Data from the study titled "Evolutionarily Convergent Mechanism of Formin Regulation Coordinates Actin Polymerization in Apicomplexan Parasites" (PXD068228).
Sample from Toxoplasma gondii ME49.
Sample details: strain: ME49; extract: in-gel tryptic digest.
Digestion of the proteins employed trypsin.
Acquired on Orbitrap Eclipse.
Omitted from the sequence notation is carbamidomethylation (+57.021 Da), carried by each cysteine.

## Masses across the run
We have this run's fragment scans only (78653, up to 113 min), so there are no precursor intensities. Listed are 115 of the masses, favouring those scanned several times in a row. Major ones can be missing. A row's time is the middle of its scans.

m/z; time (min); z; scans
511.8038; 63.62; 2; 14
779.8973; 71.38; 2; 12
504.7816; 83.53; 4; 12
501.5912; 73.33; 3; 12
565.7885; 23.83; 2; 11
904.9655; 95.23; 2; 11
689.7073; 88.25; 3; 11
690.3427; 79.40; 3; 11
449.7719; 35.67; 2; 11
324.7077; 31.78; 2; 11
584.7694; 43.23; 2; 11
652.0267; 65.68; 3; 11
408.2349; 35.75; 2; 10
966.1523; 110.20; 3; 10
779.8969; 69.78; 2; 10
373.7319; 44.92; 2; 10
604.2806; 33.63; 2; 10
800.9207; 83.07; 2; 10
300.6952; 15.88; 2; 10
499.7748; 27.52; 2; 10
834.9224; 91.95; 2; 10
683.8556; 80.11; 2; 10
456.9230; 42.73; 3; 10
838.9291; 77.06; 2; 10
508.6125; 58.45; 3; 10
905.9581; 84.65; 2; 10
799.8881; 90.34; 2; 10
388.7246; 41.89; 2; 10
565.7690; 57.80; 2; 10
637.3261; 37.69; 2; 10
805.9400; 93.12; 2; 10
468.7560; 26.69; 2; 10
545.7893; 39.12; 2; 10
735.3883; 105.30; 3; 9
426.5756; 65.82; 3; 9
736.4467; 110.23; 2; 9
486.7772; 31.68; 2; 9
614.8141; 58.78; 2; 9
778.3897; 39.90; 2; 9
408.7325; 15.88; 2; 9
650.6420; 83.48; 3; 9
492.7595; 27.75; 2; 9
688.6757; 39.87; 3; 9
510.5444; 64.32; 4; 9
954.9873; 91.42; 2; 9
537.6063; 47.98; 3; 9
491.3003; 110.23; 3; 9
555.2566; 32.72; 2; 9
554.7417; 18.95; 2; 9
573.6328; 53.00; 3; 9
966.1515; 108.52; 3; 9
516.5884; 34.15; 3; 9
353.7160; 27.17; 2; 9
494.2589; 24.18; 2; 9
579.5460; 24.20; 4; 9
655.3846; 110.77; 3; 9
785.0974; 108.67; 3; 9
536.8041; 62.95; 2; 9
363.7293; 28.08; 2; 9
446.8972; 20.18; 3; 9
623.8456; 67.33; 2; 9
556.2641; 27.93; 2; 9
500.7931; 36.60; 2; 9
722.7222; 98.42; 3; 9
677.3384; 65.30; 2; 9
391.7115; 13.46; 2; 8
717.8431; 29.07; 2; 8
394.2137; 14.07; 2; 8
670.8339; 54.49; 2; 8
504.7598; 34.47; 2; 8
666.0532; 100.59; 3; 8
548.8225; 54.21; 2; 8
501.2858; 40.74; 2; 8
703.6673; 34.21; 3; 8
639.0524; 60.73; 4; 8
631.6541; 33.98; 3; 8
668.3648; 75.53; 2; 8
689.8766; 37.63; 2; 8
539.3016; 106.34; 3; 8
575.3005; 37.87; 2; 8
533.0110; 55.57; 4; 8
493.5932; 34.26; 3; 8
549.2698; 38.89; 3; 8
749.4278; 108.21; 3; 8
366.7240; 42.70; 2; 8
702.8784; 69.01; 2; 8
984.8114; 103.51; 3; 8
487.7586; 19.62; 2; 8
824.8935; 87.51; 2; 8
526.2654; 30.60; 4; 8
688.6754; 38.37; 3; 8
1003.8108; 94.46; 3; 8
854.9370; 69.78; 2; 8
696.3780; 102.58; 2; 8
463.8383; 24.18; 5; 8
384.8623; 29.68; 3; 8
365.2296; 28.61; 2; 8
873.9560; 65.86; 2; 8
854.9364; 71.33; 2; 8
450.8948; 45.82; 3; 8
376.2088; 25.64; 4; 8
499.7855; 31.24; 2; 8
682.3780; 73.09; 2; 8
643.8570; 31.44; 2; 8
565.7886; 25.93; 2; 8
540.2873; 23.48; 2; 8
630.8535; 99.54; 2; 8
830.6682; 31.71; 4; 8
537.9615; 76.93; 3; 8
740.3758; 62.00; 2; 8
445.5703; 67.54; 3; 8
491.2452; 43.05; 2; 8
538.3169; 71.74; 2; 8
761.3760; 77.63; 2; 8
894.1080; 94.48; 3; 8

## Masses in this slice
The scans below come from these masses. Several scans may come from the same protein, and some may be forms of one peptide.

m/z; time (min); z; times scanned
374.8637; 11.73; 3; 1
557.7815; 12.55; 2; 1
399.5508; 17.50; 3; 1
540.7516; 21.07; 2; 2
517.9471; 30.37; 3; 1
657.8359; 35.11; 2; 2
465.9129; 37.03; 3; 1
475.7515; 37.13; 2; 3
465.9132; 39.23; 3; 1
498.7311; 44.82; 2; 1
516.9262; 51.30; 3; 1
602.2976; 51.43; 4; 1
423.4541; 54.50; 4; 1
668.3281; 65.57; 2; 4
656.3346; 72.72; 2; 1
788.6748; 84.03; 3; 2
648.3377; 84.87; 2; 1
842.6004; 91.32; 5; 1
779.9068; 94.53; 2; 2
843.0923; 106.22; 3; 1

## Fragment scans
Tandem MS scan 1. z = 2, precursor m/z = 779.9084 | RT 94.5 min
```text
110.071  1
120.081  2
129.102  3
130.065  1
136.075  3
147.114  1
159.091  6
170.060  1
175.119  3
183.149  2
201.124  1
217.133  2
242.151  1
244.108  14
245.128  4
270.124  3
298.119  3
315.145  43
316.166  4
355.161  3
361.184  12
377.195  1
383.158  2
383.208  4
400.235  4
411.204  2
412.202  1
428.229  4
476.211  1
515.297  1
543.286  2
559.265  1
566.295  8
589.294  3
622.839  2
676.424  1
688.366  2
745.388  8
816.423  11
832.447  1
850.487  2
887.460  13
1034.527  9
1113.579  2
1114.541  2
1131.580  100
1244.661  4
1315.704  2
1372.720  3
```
Explained peaks: Imm-F = 120.08; Imm-W = 159.09; y1 = 175.12; int(PF-CO) = 217.13; int(GAL) = 242.15; b2 = 244.11; int(PF) = 245.13; b3 = 315.15; int(PFA) = 316.17; y3 = 361.18; a4 = 400.24; b4 = 428.23; y4 = 476.21; y11++ = 566.30; y5 = 589.29; y12++ = 622.84; y6 = 688.37; y7 = 745.39; y8 = 816.42; y9 = 887.46; y10 = 1034.53; y11-H2O = 1113.58; y11 = 1131.58; y12 = 1244.66; y13 = 1315.70; y14 = 1372.72
Peptide call: WGALPFAAGVIDGER
Probability: 0.99
Other candidates: none
From: Transmembrane protein (TGME49_222300, S8GU09)

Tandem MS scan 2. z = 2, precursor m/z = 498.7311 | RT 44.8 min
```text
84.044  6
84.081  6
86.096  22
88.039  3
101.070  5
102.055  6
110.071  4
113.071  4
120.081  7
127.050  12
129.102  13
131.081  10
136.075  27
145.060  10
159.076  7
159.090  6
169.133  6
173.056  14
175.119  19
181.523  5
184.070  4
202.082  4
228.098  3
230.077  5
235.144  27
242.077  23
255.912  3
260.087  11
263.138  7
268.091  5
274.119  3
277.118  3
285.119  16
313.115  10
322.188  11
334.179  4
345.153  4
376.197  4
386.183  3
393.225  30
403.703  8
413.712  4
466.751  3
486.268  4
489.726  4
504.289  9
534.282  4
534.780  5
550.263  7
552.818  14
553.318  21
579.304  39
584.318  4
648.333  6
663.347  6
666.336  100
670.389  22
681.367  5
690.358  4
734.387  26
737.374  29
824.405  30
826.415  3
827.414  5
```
Explained peaks: Imm-D = 88.04; Imm-F = 120.08; int(SA-CO) = 131.08; a2 = 145.06; int(SA) = 159.08; Imm-W = 159.09; b2 = 173.06; y1 = 175.12; b3-H2O = 242.08; b3 = 260.09; int(SW) = 274.12; b4-H2O = 313.12; y2 = 322.19; int(ASW) = 345.15; y3-NH3 = 376.20; y3 = 393.23; y7-H2O++ = 403.70; parent-H2O++ = 489.73; y4 = 579.30; y5 = 666.34; y6 = 737.37; y7 = 824.41
Peptide call: GDSASWAFR
Probability: 0.99
Other candidates: none
From: Transmembrane protein (TGME49_222300, S8GU09)
Probably co-isolated: YVAILM(+15.99)DR, charge 2, m/z 498.76; its peaks: b2 = 263.14; b3 = 334.18; y4 = 550.26; y5 = 663.35; y6 = 734.39

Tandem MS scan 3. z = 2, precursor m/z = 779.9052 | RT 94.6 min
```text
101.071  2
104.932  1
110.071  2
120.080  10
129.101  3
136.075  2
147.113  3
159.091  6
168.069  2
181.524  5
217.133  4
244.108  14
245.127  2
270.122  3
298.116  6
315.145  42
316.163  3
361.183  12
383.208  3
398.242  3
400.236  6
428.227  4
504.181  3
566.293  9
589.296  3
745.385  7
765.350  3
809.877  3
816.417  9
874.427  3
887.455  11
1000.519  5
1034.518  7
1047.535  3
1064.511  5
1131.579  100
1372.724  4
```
Same precursor as scan 1 and at about the same time. Shared peaks include that scan's y5, y7, y8, y9, y10, y11, y11++ and y14.
Explained peaks: Imm-F = 120.08; Imm-W = 159.09; int(PF-CO) = 217.13; b2 = 244.11; int(PF) = 245.13; b3 = 315.15; int(PFA) = 316.16; y3 = 361.18; a4 = 400.24; b4 = 428.23; y11++ = 566.29; y5 = 589.30; y7 = 745.39; y8 = 816.42; y9 = 887.46; y10 = 1034.52; y11 = 1131.58; y14 = 1372.72
Peptide call: WGALPFAAGVIDGER
Probability: 0.99
Other candidates: none
From: Transmembrane protein (TGME49_222300, S8GU09)

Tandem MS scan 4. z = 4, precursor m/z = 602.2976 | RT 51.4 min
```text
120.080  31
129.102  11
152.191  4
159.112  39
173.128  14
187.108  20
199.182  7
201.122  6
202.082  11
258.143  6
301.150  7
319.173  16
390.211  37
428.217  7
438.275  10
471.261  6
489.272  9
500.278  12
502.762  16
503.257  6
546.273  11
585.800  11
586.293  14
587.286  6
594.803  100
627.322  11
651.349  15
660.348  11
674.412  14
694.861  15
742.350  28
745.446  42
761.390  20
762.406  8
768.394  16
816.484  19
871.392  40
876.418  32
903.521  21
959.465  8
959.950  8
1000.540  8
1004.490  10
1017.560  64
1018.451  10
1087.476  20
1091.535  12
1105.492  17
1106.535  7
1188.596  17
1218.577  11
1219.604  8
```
Explained peaks: Imm-F = 120.08; int(SL-CO) = 173.13; int(SL) = 201.12; int(VAS) = 258.14; y3 = 319.17; y4 = 390.21; int(PSKD) = 428.22; y10++ = 502.76; y11++ = 546.27; y12-H2O++ = 585.80; y6-NH3 = 586.29; y12++ = 594.80; b6 = 627.32; y13++ = 651.35; y7 = 660.35; y14++ = 694.86; b7 = 742.35; y8 = 761.39; y15++ = 768.39; b8 = 871.39; y9 = 876.42; b9 = 1018.45; b10-H2O = 1087.48; b10 = 1105.49; y12 = 1188.60; b11 = 1218.58
Peptide call: GREGLNDEFSLPSKDTGNVASGR
Probability: 0.99
Other candidates: none
From: Transmembrane protein (TGME49_222300, S8GU09)
Probably co-isolated: SVNSAAATLLEK, charge 2, m/z 602.33; its peaks: b2 = 187.11; b3 = 301.15; y6 = 674.41; y7 = 745.45; y8 = 816.48; y9 = 903.52; y10 = 1017.56

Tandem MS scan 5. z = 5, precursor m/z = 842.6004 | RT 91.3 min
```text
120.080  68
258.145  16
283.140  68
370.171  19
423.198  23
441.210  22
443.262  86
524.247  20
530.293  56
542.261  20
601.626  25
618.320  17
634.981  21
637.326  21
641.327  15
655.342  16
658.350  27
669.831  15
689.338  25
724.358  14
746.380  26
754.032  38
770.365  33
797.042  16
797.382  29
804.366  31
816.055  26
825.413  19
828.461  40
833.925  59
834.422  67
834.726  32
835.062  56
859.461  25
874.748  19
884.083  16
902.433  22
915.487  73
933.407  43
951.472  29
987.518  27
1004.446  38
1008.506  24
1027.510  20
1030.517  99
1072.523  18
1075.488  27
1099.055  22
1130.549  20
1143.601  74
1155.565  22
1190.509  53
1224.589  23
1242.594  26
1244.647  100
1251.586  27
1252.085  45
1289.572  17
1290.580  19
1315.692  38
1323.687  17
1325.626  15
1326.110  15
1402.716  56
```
Explained peaks: Imm-F = 120.08; int(HLGD) = 423.20; b17+++ = 601.63; y5 = 689.34; y6 = 804.37; b24+++ = 834.73; b24+++ isotope = 835.06; y7 = 933.41; b18++ = 951.47; y8 = 1004.45; b20++ = 1072.52; y9 = 1075.49; y10 = 1190.51; b24-H2O++ = 1242.59; b24++ = 1251.59; b24++ isotope = 1252.09; y11 = 1289.57; y11 isotope = 1290.58; y24++ = 1326.11
Peptide call: TLHGHGPHEVSVHLGDEVLEDEGGFVTAVDAAEDWQEAR
Probability: 0.90
Other candidates: none
From: Transmembrane protein (TGME49_222300, S8GU09)

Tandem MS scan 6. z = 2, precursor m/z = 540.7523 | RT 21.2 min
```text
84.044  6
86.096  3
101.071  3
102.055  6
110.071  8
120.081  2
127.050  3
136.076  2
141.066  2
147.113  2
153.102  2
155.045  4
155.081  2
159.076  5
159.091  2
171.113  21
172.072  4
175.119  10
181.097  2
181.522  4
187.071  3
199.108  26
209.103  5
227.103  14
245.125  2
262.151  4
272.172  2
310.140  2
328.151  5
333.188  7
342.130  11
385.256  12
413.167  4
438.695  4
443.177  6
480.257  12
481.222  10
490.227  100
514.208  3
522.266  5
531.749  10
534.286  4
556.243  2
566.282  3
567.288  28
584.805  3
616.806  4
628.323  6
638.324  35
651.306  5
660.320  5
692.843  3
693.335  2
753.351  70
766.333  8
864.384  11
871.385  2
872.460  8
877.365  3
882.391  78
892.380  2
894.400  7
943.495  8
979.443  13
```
Explained peaks: Imm-E-H2O = 84.04; Imm-E = 102.06; Imm-F = 120.08; int(AS-H2O) = 141.07; int(AS) = 159.08; a2 = 171.11; y1 = 175.12; b2-H2O = 181.10; int(DA) = 187.07; b2 = 199.11; int(PE) = 227.10; y2-NH3 = 245.13; y2 = 262.15; b3-H2O = 310.14; b3 = 328.15; y3 = 333.19; int(PED) = 342.13; int(PEDA) = 413.17; b4 = 443.18; y4 = 480.26; y9-H2O++ = 481.22; y9++ = 490.23; parent-H2O++ = 531.75; y5 = 567.29; y6 = 638.32; y7 = 753.35; y8-H2O = 864.38; y8 = 882.39; y9 = 979.44
Peptide call: TPEDASFASR
Probability: 0.99
Other candidates: none
From: Transmembrane protein (TGME49_222300, S8GU09)

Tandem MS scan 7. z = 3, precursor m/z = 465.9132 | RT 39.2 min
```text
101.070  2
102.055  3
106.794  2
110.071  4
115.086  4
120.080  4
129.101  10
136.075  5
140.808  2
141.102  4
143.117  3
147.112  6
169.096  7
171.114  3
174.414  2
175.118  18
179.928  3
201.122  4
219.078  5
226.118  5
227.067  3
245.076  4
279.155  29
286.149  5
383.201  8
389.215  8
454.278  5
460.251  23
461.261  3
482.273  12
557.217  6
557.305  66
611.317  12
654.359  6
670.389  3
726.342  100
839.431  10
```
Explained peaks: Imm-E = 102.06; int(PA-CO) = 141.10; int(AV-CO) = 143.12; int(PA) = 169.10; int(AV) = 171.11; y1 = 175.12; int(ED-H2O) = 227.07; int(ED) = 245.08; y5++ = 279.16; b2 = 286.15; b3 = 383.20; y3 = 389.22; a4 = 454.28; y4 = 460.25; b4 = 482.27; y5 = 557.31; b5 = 611.32; y6 = 670.39; b6 = 726.34; b7 = 839.43
Peptide call: REPVEDIPAVDR
Probability: 0.99
Other candidates: none
From: Transmembrane protein (TGME49_222300, S8GU09)

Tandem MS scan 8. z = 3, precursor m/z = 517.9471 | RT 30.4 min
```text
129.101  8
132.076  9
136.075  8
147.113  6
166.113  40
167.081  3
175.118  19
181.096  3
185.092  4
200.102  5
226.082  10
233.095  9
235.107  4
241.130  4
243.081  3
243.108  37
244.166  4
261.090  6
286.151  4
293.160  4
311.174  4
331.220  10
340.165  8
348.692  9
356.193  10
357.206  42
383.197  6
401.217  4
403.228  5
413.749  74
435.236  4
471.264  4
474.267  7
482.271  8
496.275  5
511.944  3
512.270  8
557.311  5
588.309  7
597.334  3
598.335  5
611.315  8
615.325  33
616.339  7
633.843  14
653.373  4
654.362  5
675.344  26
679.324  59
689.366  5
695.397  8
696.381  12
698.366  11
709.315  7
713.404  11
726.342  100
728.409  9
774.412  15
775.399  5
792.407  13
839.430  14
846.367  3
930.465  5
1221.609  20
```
Relative to scan 7, the neutral mass is about 156.10 Da heavier. Recurring here: scan 7's b2, b4, b5, b6, b7 and y1. Moved by the same mass, divided by the ion's charge: scan 7's y5 to 713.40 (y6 here), y5++ to 357.21 (y6++ here).
Explained peaks: y2++ = 166.11; y1 = 175.12; b2 = 286.15; y2 = 331.22; y6-NH3++ = 348.69; y6++ = 357.21; y7++ = 413.75; y8++ = 471.26; b4 = 482.27; parent-H2O+++ = 511.94; parent-NH3+++ = 512.27; y5-H2O = 598.34; b5 = 611.32; y11++ = 633.84; b12++ = 689.37; y6-H2O = 695.40; y6-NH3 = 696.38; y12++ = 698.37; b6-NH3 = 709.32; y6 = 713.40; b6 = 726.34; b7 = 839.43; b11 = 1221.61
Peptide call: REPVEDIPAVDRR
Probability: 0.99
Other candidates: none
From: Transmembrane protein (TGME49_222300, S8GU09)
Probably co-isolated: EMVSNALDR, charge 2, m/z 517.75; its peaks: b2 = 261.09; y3 = 403.23; y4 = 474.27; y5 = 588.31; y6 = 675.34; y7 = 774.41

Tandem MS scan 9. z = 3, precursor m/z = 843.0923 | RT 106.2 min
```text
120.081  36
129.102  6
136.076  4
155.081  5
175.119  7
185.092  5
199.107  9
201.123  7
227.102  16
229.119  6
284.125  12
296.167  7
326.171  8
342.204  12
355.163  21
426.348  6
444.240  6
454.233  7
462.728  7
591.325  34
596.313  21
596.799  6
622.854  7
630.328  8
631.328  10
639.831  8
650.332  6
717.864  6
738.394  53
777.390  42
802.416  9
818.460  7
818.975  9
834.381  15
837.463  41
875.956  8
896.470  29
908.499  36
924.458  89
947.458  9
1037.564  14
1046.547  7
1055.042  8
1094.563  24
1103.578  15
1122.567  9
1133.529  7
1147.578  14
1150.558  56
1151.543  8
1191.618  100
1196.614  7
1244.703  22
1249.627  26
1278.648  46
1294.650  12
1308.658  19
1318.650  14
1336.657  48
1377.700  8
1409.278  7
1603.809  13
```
Explained peaks: Imm-F = 120.08; int(PG) = 155.08; y1 = 175.12; int(SP) = 185.09; int(PE-CO) = 199.11; int(SL) = 201.12; int(PE) = 227.10; int(EV) = 229.12; int(PGE) = 284.13; y5++ = 296.17; int(PEV) = 326.17; int(PGEA) = 355.16; int(PGEAV) = 454.23; b8++ = 462.73; y5 = 591.33; y11++ = 596.31; b6 = 630.33; y12++ = 639.83; y6 = 738.39; b7 = 777.39; y15++ = 802.42; y7 = 837.46; y8 = 908.50; b8 = 924.46; y10 = 1094.56; b10-NH3 = 1133.53; b10 = 1150.56; y11 = 1191.62; b11 = 1249.63; y12 = 1278.65; a12 = 1308.66; b12-H2O = 1318.65; b12 = 1336.66; y15 = 1603.81
Peptide call: RGESSLFFPEVSPGEAVFPFATR
Probability: 0.99
Other candidates: none
From: Transmembrane protein (TGME49_222300, S8GU09)

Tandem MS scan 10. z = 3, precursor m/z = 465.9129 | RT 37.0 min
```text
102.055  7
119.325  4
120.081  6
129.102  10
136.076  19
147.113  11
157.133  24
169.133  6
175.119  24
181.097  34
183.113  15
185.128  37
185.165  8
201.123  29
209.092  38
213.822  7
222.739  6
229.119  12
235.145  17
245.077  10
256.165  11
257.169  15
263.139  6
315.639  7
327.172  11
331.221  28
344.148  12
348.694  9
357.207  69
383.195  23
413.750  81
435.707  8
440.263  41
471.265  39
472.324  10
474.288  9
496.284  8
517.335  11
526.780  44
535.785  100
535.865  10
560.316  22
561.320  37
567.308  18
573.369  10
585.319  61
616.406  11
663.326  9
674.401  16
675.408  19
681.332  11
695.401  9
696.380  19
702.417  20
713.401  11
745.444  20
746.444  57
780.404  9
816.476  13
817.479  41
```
Compared with scan 8, the neutral mass is about 156.10 Da lighter. Shared peaks include that scan's y1, y2, y6, y6++, y7++ and y8++.
Explained peaks: a1 = 102.06; y1 = 175.12; int(VE-CO) = 201.12; b2-H2O = 209.09; int(VE) = 229.12; int(ED) = 245.08; y2 = 331.22; int(VED) = 344.15; y6-NH3++ = 348.69; y6++ = 357.21; int(PAVD) = 383.20; y7++ = 413.75; y8++ = 471.27; y9-H2O++ = 526.78; y9++ = 535.79; y10++ = 585.32; y6-H2O = 695.40; y6-NH3 = 696.38; y6 = 713.40
Peptide call: EPVEDIPAVDRR
Probability: 0.99
Other candidates: none
From: Transmembrane protein (TGME49_222300, S8GU09)

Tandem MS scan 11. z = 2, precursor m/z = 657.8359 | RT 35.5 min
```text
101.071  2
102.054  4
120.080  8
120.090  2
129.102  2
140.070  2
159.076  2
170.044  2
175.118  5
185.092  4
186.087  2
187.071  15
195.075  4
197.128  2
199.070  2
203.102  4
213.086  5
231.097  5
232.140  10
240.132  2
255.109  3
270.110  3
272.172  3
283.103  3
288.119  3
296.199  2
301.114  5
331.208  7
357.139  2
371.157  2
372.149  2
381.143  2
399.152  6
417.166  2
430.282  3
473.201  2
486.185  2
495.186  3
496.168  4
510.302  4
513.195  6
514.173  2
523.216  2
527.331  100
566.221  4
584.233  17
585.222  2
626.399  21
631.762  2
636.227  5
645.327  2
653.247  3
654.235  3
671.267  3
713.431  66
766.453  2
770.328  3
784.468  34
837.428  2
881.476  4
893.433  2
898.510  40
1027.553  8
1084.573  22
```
Explained peaks: a1 = 102.05; int(TG) = 159.08; y1 = 175.12; int(NA) = 186.09; int(GE) = 187.07; int(VP) = 197.13; a2 = 203.10; b2-H2O = 213.09; b2 = 231.10; y2 = 232.14; b3-H2O = 270.11; int(GEN-H2O) = 283.10; b3 = 288.12; int(VPV) = 296.20; int(GEN) = 301.11; y3 = 331.21; int(GENA) = 372.15; b4-H2O = 399.15; b4 = 417.17; y4 = 430.28; y5-NH3 = 510.30; b5-H2O = 513.20; b5-NH3 = 514.17; y5 = 527.33; b6-H2O = 584.23; b6-NH3 = 585.22; y6 = 626.40; b7-H2O = 671.27; y7 = 713.43; y8-H2O = 766.45; b8-H2O = 770.33; y8 = 784.47; y9-NH3 = 881.48; y9 = 898.51; y10 = 1027.55; y11 = 1084.57
Peptide call: ETGENASVPVVGR
Probability: 0.99
Other candidates: none
From: Transmembrane protein (TGME49_222300, S8GU09)

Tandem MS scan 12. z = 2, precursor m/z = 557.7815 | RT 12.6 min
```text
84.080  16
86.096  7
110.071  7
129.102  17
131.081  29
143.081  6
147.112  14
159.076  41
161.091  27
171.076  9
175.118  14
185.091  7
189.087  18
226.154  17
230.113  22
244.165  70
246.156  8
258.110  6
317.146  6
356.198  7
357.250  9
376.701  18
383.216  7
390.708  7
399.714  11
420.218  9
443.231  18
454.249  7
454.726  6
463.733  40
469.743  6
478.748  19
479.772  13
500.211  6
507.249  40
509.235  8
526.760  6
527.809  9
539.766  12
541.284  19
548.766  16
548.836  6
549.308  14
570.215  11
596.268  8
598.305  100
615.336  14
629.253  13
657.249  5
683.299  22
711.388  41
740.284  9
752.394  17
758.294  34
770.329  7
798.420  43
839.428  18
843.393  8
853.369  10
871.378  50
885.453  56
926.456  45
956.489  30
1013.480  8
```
Explained peaks: Imm-L/I = 86.10; Imm-H = 110.07; a2 = 131.08; int(AA) = 143.08; b2 = 159.08; y1 = 175.12; b3 = 230.11; y2 = 246.16; b4 = 317.15; y7++ = 356.20; y3 = 383.22; y8-H2O++ = 390.71; y8++ = 399.71; y9++ = 443.23; y4 = 454.25; y10-H2O++ = 469.74; y10++ = 478.75; y5 = 541.28; y6 = 598.31; y7 = 711.39; y8 = 798.42; y9 = 885.45; y10 = 956.49
Peptide call: SAASSLGSAHAR
Probability: 0.99
Other candidates: none
From: Transmembrane protein (TGME49_222300, S8GU09)
Probably co-isolated: TSSSHEELPK, charge 2, m/z 557.77; its peaks: y1 = 147.11; b2 = 189.09; y2 = 244.17; y3 = 357.25; b5 = 500.21; y5 = 615.34; b6 = 629.25; y6 = 752.39; b7 = 758.29; y7 = 839.43; b8 = 871.38; y8 = 926.46

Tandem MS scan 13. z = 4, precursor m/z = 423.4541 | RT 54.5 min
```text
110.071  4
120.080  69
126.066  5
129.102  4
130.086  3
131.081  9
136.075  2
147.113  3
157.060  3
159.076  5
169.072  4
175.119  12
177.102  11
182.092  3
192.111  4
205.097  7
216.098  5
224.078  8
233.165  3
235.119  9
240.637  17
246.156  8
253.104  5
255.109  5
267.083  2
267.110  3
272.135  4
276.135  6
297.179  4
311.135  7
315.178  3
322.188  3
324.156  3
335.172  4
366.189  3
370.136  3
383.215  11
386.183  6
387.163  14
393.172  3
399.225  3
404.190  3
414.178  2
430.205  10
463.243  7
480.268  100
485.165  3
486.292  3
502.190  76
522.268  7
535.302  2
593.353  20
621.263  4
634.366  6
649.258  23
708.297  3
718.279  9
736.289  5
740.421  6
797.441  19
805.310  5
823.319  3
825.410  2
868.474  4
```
Explained peaks: Imm-H = 110.07; Imm-F = 120.08; int(SA-CO) = 131.08; int(SA) = 159.08; y1 = 175.12; int(GF-CO) = 177.10; y3++ = 192.11; int(GF) = 205.10; int(SAG) = 216.10; int(PH) = 235.12; y4++ = 240.64; y2 = 246.16; b2-NH3 = 255.11; b2 = 272.14; int(AGF) = 276.14; y5++ = 297.18; y3-NH3 = 366.19; b3-NH3 = 370.14; y3 = 383.22; b3 = 387.16; y7++ = 399.23; y4-NH3 = 463.24; y4 = 480.27; b4-NH3 = 485.17; b4 = 502.19; y5 = 593.35; a5 = 621.26; b5 = 649.26; a6 = 708.30; b6-H2O = 718.28; b6 = 736.29; y6 = 740.42; y7 = 797.44; b7-H2O = 805.31; b7 = 823.32; y8 = 868.47
Peptide call: DRDDFSSAGFLPHAR
Probability: 0.99
Other candidates: none
From: Transmembrane protein (TGME49_222300, S8GU09)

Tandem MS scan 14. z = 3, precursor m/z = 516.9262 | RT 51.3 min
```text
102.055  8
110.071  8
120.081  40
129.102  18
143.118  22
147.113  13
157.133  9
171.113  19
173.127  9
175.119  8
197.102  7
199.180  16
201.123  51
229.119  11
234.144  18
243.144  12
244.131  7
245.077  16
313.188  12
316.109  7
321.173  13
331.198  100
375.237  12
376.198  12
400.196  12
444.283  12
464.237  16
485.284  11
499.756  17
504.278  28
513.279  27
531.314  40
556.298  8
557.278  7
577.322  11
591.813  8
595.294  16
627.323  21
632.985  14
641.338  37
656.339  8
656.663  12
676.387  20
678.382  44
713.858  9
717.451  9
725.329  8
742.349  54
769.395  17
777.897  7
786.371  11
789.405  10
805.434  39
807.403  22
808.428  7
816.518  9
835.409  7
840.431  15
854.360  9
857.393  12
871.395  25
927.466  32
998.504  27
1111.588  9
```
Against scan 4, this peptide measures about 857.40 Da lighter. Recurring here: that scan's b6, b7 and b8. Moved by the same mass: scan 4's y12 to 331.20 (y3 here).
Explained peaks: Imm-E = 102.06; Imm-F = 120.08; y1-H2O = 129.10; y1 = 147.11; int(SL-CO) = 173.13; b2-NH3 = 197.10; int(SL) = 201.12; y2 = 234.14; int(DE) = 245.08; y3-H2O = 313.19; y3 = 331.20; b4 = 400.20; y4 = 444.28; a5 = 485.28; b5 = 513.28; y5 = 531.31; y11-NH3++ = 595.29; b6 = 627.32; y6 = 678.38; b7-NH3 = 725.33; b7 = 742.35; b8-NH3 = 854.36; b8 = 871.40
Peptide call: GREGLNDEFSLPSK
Probability: 0.99
Other candidates: none
From: Transmembrane protein (TGME49_222300, S8GU09)
Probably co-isolated: VALNDKDEALASAQHELSR, charge 4, m/z 517.52; its peaks: b2 = 171.11; y1 = 175.12; y3 = 375.24; y4 = 504.28; y5 = 641.34; y6 = 769.40; y7 = 840.43; y8 = 927.47; y9 = 998.50; y10 = 1111.59

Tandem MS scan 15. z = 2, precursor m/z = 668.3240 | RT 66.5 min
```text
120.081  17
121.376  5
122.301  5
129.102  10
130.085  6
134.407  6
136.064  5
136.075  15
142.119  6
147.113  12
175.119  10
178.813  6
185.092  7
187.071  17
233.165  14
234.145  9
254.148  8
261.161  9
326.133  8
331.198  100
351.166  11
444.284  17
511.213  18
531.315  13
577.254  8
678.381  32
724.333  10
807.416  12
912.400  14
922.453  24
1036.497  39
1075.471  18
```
Relative to scan 14, the neutral mass is about 213.12 Da lighter. The peaks in common include that scan's y1, y2, y3, y4, y5 and y6. Shifted by that mass: that scan's b4 to 187.07 (b2 here).
Explained peaks: Imm-F = 120.08; y1-H2O = 129.10; y1-NH3 = 130.09; y1 = 147.11; int(PS) = 185.09; b2 = 187.07; y2 = 234.15; y3 = 331.20; y4 = 444.28; b5-H2O = 511.21; y5 = 531.32; y6 = 678.38; y7 = 807.42; y8 = 922.45; y9 = 1036.50
Peptide call: EGLNDEFSLPSK
Probability: 0.99
Other candidates: none
From: Transmembrane protein (TGME49_222300, S8GU09)

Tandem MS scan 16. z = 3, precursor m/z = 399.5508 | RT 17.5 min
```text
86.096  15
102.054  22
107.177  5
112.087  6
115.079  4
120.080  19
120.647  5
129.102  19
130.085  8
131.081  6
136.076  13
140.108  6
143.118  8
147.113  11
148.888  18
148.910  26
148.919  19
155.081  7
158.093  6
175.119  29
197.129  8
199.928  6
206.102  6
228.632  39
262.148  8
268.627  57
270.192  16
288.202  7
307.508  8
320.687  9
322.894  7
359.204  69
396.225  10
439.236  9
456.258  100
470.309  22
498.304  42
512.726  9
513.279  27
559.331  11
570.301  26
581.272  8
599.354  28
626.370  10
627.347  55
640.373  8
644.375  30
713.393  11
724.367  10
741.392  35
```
Explained peaks: Imm-L/I = 86.10; Imm-E = 102.05; Imm-R-NH3 = 112.09; y1-NH3 = 158.09; y1 = 175.12; y4++ = 228.63; y2 = 262.15; b2 = 270.19; y3 = 359.20; y4-NH3 = 439.24; y4 = 456.26; a4 = 470.31; b4 = 498.30; y5 = 570.30; a5 = 599.35; b5 = 627.35; a6 = 713.39; b6-NH3 = 724.37; b6 = 741.39
Peptide call: RLEVENPPSR
Probability: 0.99
Other candidates: none
From: Transmembrane protein (TGME49_222300, S8GU09)

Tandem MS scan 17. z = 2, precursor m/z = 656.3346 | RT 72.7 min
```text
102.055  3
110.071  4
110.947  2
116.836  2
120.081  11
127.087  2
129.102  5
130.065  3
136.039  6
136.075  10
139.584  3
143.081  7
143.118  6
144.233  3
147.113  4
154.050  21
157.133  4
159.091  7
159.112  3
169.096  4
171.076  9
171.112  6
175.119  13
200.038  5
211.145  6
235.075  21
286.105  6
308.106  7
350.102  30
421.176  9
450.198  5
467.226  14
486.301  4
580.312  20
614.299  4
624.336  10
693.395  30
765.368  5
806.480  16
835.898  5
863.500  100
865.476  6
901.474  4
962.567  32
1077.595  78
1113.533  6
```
Explained peaks: Imm-E = 102.06; Imm-Y = 136.08; int(GL-CO) = 143.12; b2-CH4SO = 171.08; int(GL) = 171.11; y1 = 175.12; b2 = 235.08; b3-CH4SO = 286.11; b3 = 350.10; y3-NH3 = 450.20; y3 = 467.23; y4 = 580.31; parent-CH4SO++ = 624.34; y5 = 693.40; y6 = 806.48; y7 = 863.50; y8 = 962.57; y9 = 1077.60
Peptide call: SM(+15.99)DVGLLLYER
Probability: 0.99
Other candidates: none
From: Transmembrane protein (TGME49_222300, S8GU09)

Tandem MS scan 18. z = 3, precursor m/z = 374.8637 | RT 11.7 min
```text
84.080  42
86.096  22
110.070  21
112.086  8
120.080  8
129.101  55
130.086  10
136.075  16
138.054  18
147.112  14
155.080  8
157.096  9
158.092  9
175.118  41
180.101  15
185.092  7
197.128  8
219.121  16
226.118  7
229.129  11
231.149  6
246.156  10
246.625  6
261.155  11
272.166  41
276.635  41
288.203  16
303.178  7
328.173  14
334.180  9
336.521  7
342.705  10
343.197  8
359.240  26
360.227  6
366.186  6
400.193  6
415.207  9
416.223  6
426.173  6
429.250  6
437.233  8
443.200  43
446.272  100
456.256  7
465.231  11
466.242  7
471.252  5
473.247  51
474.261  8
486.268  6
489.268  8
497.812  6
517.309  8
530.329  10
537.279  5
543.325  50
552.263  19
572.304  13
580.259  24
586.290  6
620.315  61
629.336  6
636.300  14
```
Explained peaks: Imm-L/I = 86.10; Imm-H = 110.07; Imm-R-NH3 = 112.09; y1-NH3 = 158.09; y1 = 175.12; y2-NH3 = 229.13; y2 = 246.16; y5++ = 272.17; int(GNR) = 328.17; y9+++ = 336.52; y3 = 359.24; a4 = 415.21; b4-NH3 = 426.17; y4-NH3 = 429.25; b4 = 443.20; y4 = 446.27; int(GNRH) = 465.23; y5 = 543.33; a5 = 552.26; b5 = 580.26
Peptide call: DGNRHPSLAR
Probability: 0.99
Other candidates: none
From: Transmembrane protein (TGME49_222300, S8GU09)

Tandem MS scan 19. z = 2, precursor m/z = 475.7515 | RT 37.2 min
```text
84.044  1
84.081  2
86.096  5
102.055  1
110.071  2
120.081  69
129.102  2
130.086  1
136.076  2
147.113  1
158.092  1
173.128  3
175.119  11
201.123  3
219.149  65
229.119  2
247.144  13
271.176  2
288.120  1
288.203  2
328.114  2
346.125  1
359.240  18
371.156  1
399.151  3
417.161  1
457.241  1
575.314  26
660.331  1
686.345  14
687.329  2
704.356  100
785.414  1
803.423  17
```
Explained peaks: Imm-E-H2O = 84.04; Imm-L/I = 86.10; Imm-E = 102.06; Imm-F = 120.08; y1-NH3 = 158.09; y1 = 175.12; int(VE-CO) = 201.12; a2 = 219.15; int(VE) = 229.12; b2 = 247.14; y2-NH3 = 271.18; int(TDA) = 288.12; y2 = 288.20; int(ETD-H2O) = 328.11; int(ETD) = 346.13; y3 = 359.24; int(ETDA) = 417.16; y4-NH3 = 457.24; y5 = 575.31; y6-H2O = 686.35; y6-NH3 = 687.33; y6 = 704.36; y7-H2O = 785.41; y7 = 803.42
Peptide call: FVETDALR
Probability: 0.99
Other candidates: none
From: Transmembrane protein (TGME49_222300, S8GU09)

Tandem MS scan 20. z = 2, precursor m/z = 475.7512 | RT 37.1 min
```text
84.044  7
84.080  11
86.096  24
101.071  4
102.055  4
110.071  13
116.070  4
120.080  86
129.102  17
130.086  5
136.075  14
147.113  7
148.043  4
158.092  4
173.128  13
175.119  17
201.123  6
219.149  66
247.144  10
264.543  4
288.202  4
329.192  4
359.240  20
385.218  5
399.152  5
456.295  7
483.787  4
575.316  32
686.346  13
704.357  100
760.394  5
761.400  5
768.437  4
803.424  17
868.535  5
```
Same precursor as scan 19 and at about the same time. Shared peaks include scan 19's b2, y1, y2, y3, y5, y6 and y7.
Explained peaks: Imm-E-H2O = 84.04; Imm-L/I = 86.10; Imm-E = 102.06; Imm-F = 120.08; y1-NH3 = 158.09; y1 = 175.12; a2 = 219.15; b2 = 247.14; y2 = 288.20; y3 = 359.24; y5 = 575.32; y6-H2O = 686.35; y6 = 704.36; y7 = 803.42
Peptide call: FVETDALR
Probability: 0.99
Other candidates: none
From: Transmembrane protein (TGME49_222300, S8GU09)

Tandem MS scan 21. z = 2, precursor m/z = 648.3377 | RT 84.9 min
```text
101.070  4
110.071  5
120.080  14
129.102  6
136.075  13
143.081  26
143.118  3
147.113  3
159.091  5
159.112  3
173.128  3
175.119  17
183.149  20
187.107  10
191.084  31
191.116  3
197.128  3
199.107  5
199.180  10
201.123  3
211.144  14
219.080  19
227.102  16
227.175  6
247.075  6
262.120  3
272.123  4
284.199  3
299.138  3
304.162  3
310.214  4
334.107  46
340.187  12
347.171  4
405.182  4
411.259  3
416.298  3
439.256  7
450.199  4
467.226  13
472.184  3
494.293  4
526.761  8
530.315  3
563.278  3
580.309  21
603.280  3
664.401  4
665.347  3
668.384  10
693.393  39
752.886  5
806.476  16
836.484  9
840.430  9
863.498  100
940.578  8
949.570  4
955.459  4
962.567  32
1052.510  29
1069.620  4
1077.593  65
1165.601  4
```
Relative to scan 17, the neutral mass is about 15.99 Da lighter. Recurring here: scan 17's y1, y3, y4, y5, y6, y7, y8 and y9. Shifted by that mass: scan 17's b2 to 219.08, b3 to 334.11.
Explained peaks: Imm-Y = 136.08; y1 = 175.12; a2 = 191.08; int(LL-CO) = 199.18; b2 = 219.08; int(LL) = 227.18; int(MD) = 247.08; int(DVG) = 272.12; int(GLL) = 284.20; y2 = 304.16; b3 = 334.11; y3-NH3 = 450.20; y3 = 467.23; b5-H2O = 472.18; y4-NH3 = 563.28; y4 = 580.31; b6 = 603.28; y5 = 693.39; y6 = 806.48; y7 = 863.50; y8 = 962.57; y9 = 1077.59
Peptide call: SMDVGLLLYER
Probability: 0.99
Other candidates: none
From: Transmembrane protein (TGME49_222300, S8GU09)

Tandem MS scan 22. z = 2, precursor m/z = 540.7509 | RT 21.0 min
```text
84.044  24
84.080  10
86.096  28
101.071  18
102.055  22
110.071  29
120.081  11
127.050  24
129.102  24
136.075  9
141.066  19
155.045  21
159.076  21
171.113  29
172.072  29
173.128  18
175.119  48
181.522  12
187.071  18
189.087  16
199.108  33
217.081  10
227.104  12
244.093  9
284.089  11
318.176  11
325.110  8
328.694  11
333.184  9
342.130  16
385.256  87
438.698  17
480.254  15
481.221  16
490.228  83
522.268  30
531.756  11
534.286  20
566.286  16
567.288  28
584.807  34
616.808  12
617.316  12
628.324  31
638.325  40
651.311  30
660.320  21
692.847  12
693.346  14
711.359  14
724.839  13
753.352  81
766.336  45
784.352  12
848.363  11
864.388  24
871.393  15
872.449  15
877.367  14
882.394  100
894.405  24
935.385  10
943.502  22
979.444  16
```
The same precursor as scan 6 and at about the same time. Recurring here: that scan's y3, y4, y5, y6, y7, y8, y9 and y9++.
Explained peaks: Imm-E-H2O = 84.04; Imm-E = 102.06; Imm-F = 120.08; a2 = 171.11; y1 = 175.12; b2 = 199.11; y3 = 333.18; int(PED) = 342.13; y4 = 480.25; y9-H2O++ = 481.22; y9++ = 490.23; y5 = 567.29; y6 = 638.33; y7 = 753.35; y8-H2O = 864.39; y8 = 882.39; y9 = 979.44
Peptide call: TPEDASFASR
Probability: 0.99
Other candidates: none
From: Transmembrane protein (TGME49_222300, S8GU09)

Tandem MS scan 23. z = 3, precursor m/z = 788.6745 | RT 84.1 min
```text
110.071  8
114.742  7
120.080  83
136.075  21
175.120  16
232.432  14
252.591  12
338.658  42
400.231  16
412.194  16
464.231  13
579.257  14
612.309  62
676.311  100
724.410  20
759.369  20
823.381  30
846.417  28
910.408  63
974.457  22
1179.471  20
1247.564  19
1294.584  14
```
Explained peaks: Imm-F = 120.08; y1 = 175.12; y6++ = 338.66; y4-CH4SO = 400.23; y7++ = 412.19; y4 = 464.23; y5 = 579.26; y6-CH4SO = 612.31; y6 = 676.31; y7 = 823.38; y8-CH4SO = 846.42; y8 = 910.41
Peptide call: TGNSLFEEGEDFQSFPDM(+15.99)AAR
Probability: 0.90
Other candidates: none
From: Transmembrane protein (TGME49_222300, S8GU09)

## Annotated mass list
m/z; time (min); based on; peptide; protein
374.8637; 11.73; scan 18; DGNRHPSLAR; Transmembrane protein (S8GU09)
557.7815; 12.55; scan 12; SAASSLGSAHAR; Transmembrane protein (S8GU09)
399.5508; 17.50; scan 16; RLEVENPPSR; Transmembrane protein (S8GU09)
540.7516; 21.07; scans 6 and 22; TPEDASFASR; Transmembrane protein (S8GU09)
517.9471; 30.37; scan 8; REPVEDIPAVDRR; Transmembrane protein (S8GU09)
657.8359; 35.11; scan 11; ETGENASVPVVGR; Transmembrane protein (S8GU09)
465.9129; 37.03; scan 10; EPVEDIPAVDRR; Transmembrane protein (S8GU09)
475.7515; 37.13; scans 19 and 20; FVETDALR; Transmembrane protein (S8GU09)
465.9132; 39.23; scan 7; REPVEDIPAVDR; Transmembrane protein (S8GU09)
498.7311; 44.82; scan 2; GDSASWAFR; Transmembrane protein (S8GU09)
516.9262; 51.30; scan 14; GREGLNDEFSLPSK; Transmembrane protein (S8GU09)
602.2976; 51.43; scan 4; GREGLNDEFSLPSKDTGNVASGR; Transmembrane protein (S8GU09)
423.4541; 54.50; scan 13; DRDDFSSAGFLPHAR; Transmembrane protein (S8GU09)
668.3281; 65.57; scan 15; EGLNDEFSLPSK; Transmembrane protein (S8GU09)
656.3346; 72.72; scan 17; SM(+15.99)DVGLLLYER; Transmembrane protein (S8GU09)
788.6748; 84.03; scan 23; TGNSLFEEGEDFQSFPDM(+15.99)AAR; Transmembrane protein (S8GU09)
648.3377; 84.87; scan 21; SMDVGLLLYER; Transmembrane protein (S8GU09)
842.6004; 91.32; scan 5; TLHGHGPHEVSVHLGDEVLEDEGGFVTAVDAAEDWQEAR; Transmembrane protein (S8GU09)
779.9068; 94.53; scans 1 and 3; WGALPFAAGVIDGER; Transmembrane protein (S8GU09)
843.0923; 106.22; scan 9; RGESSLFFPEVSPGEAVFPFATR; Transmembrane protein (S8GU09)

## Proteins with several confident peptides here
- Scans 1, 2, 3, 4, 5, 6, 7, 8, 9, 10, 11, 12, 13, 14, 15, 16, 17, 18, 19, 20, 21, 22 and 23: 19 peptides of Transmembrane protein (TGME49_222300, S8GU09). These scans cover residues 272-292, 314-323, 392-416, 466-488, 496-510, 527-536, 592-630, 634-677, 722-736, 738-745, 764-774 and 797-806 of its 1476 residues.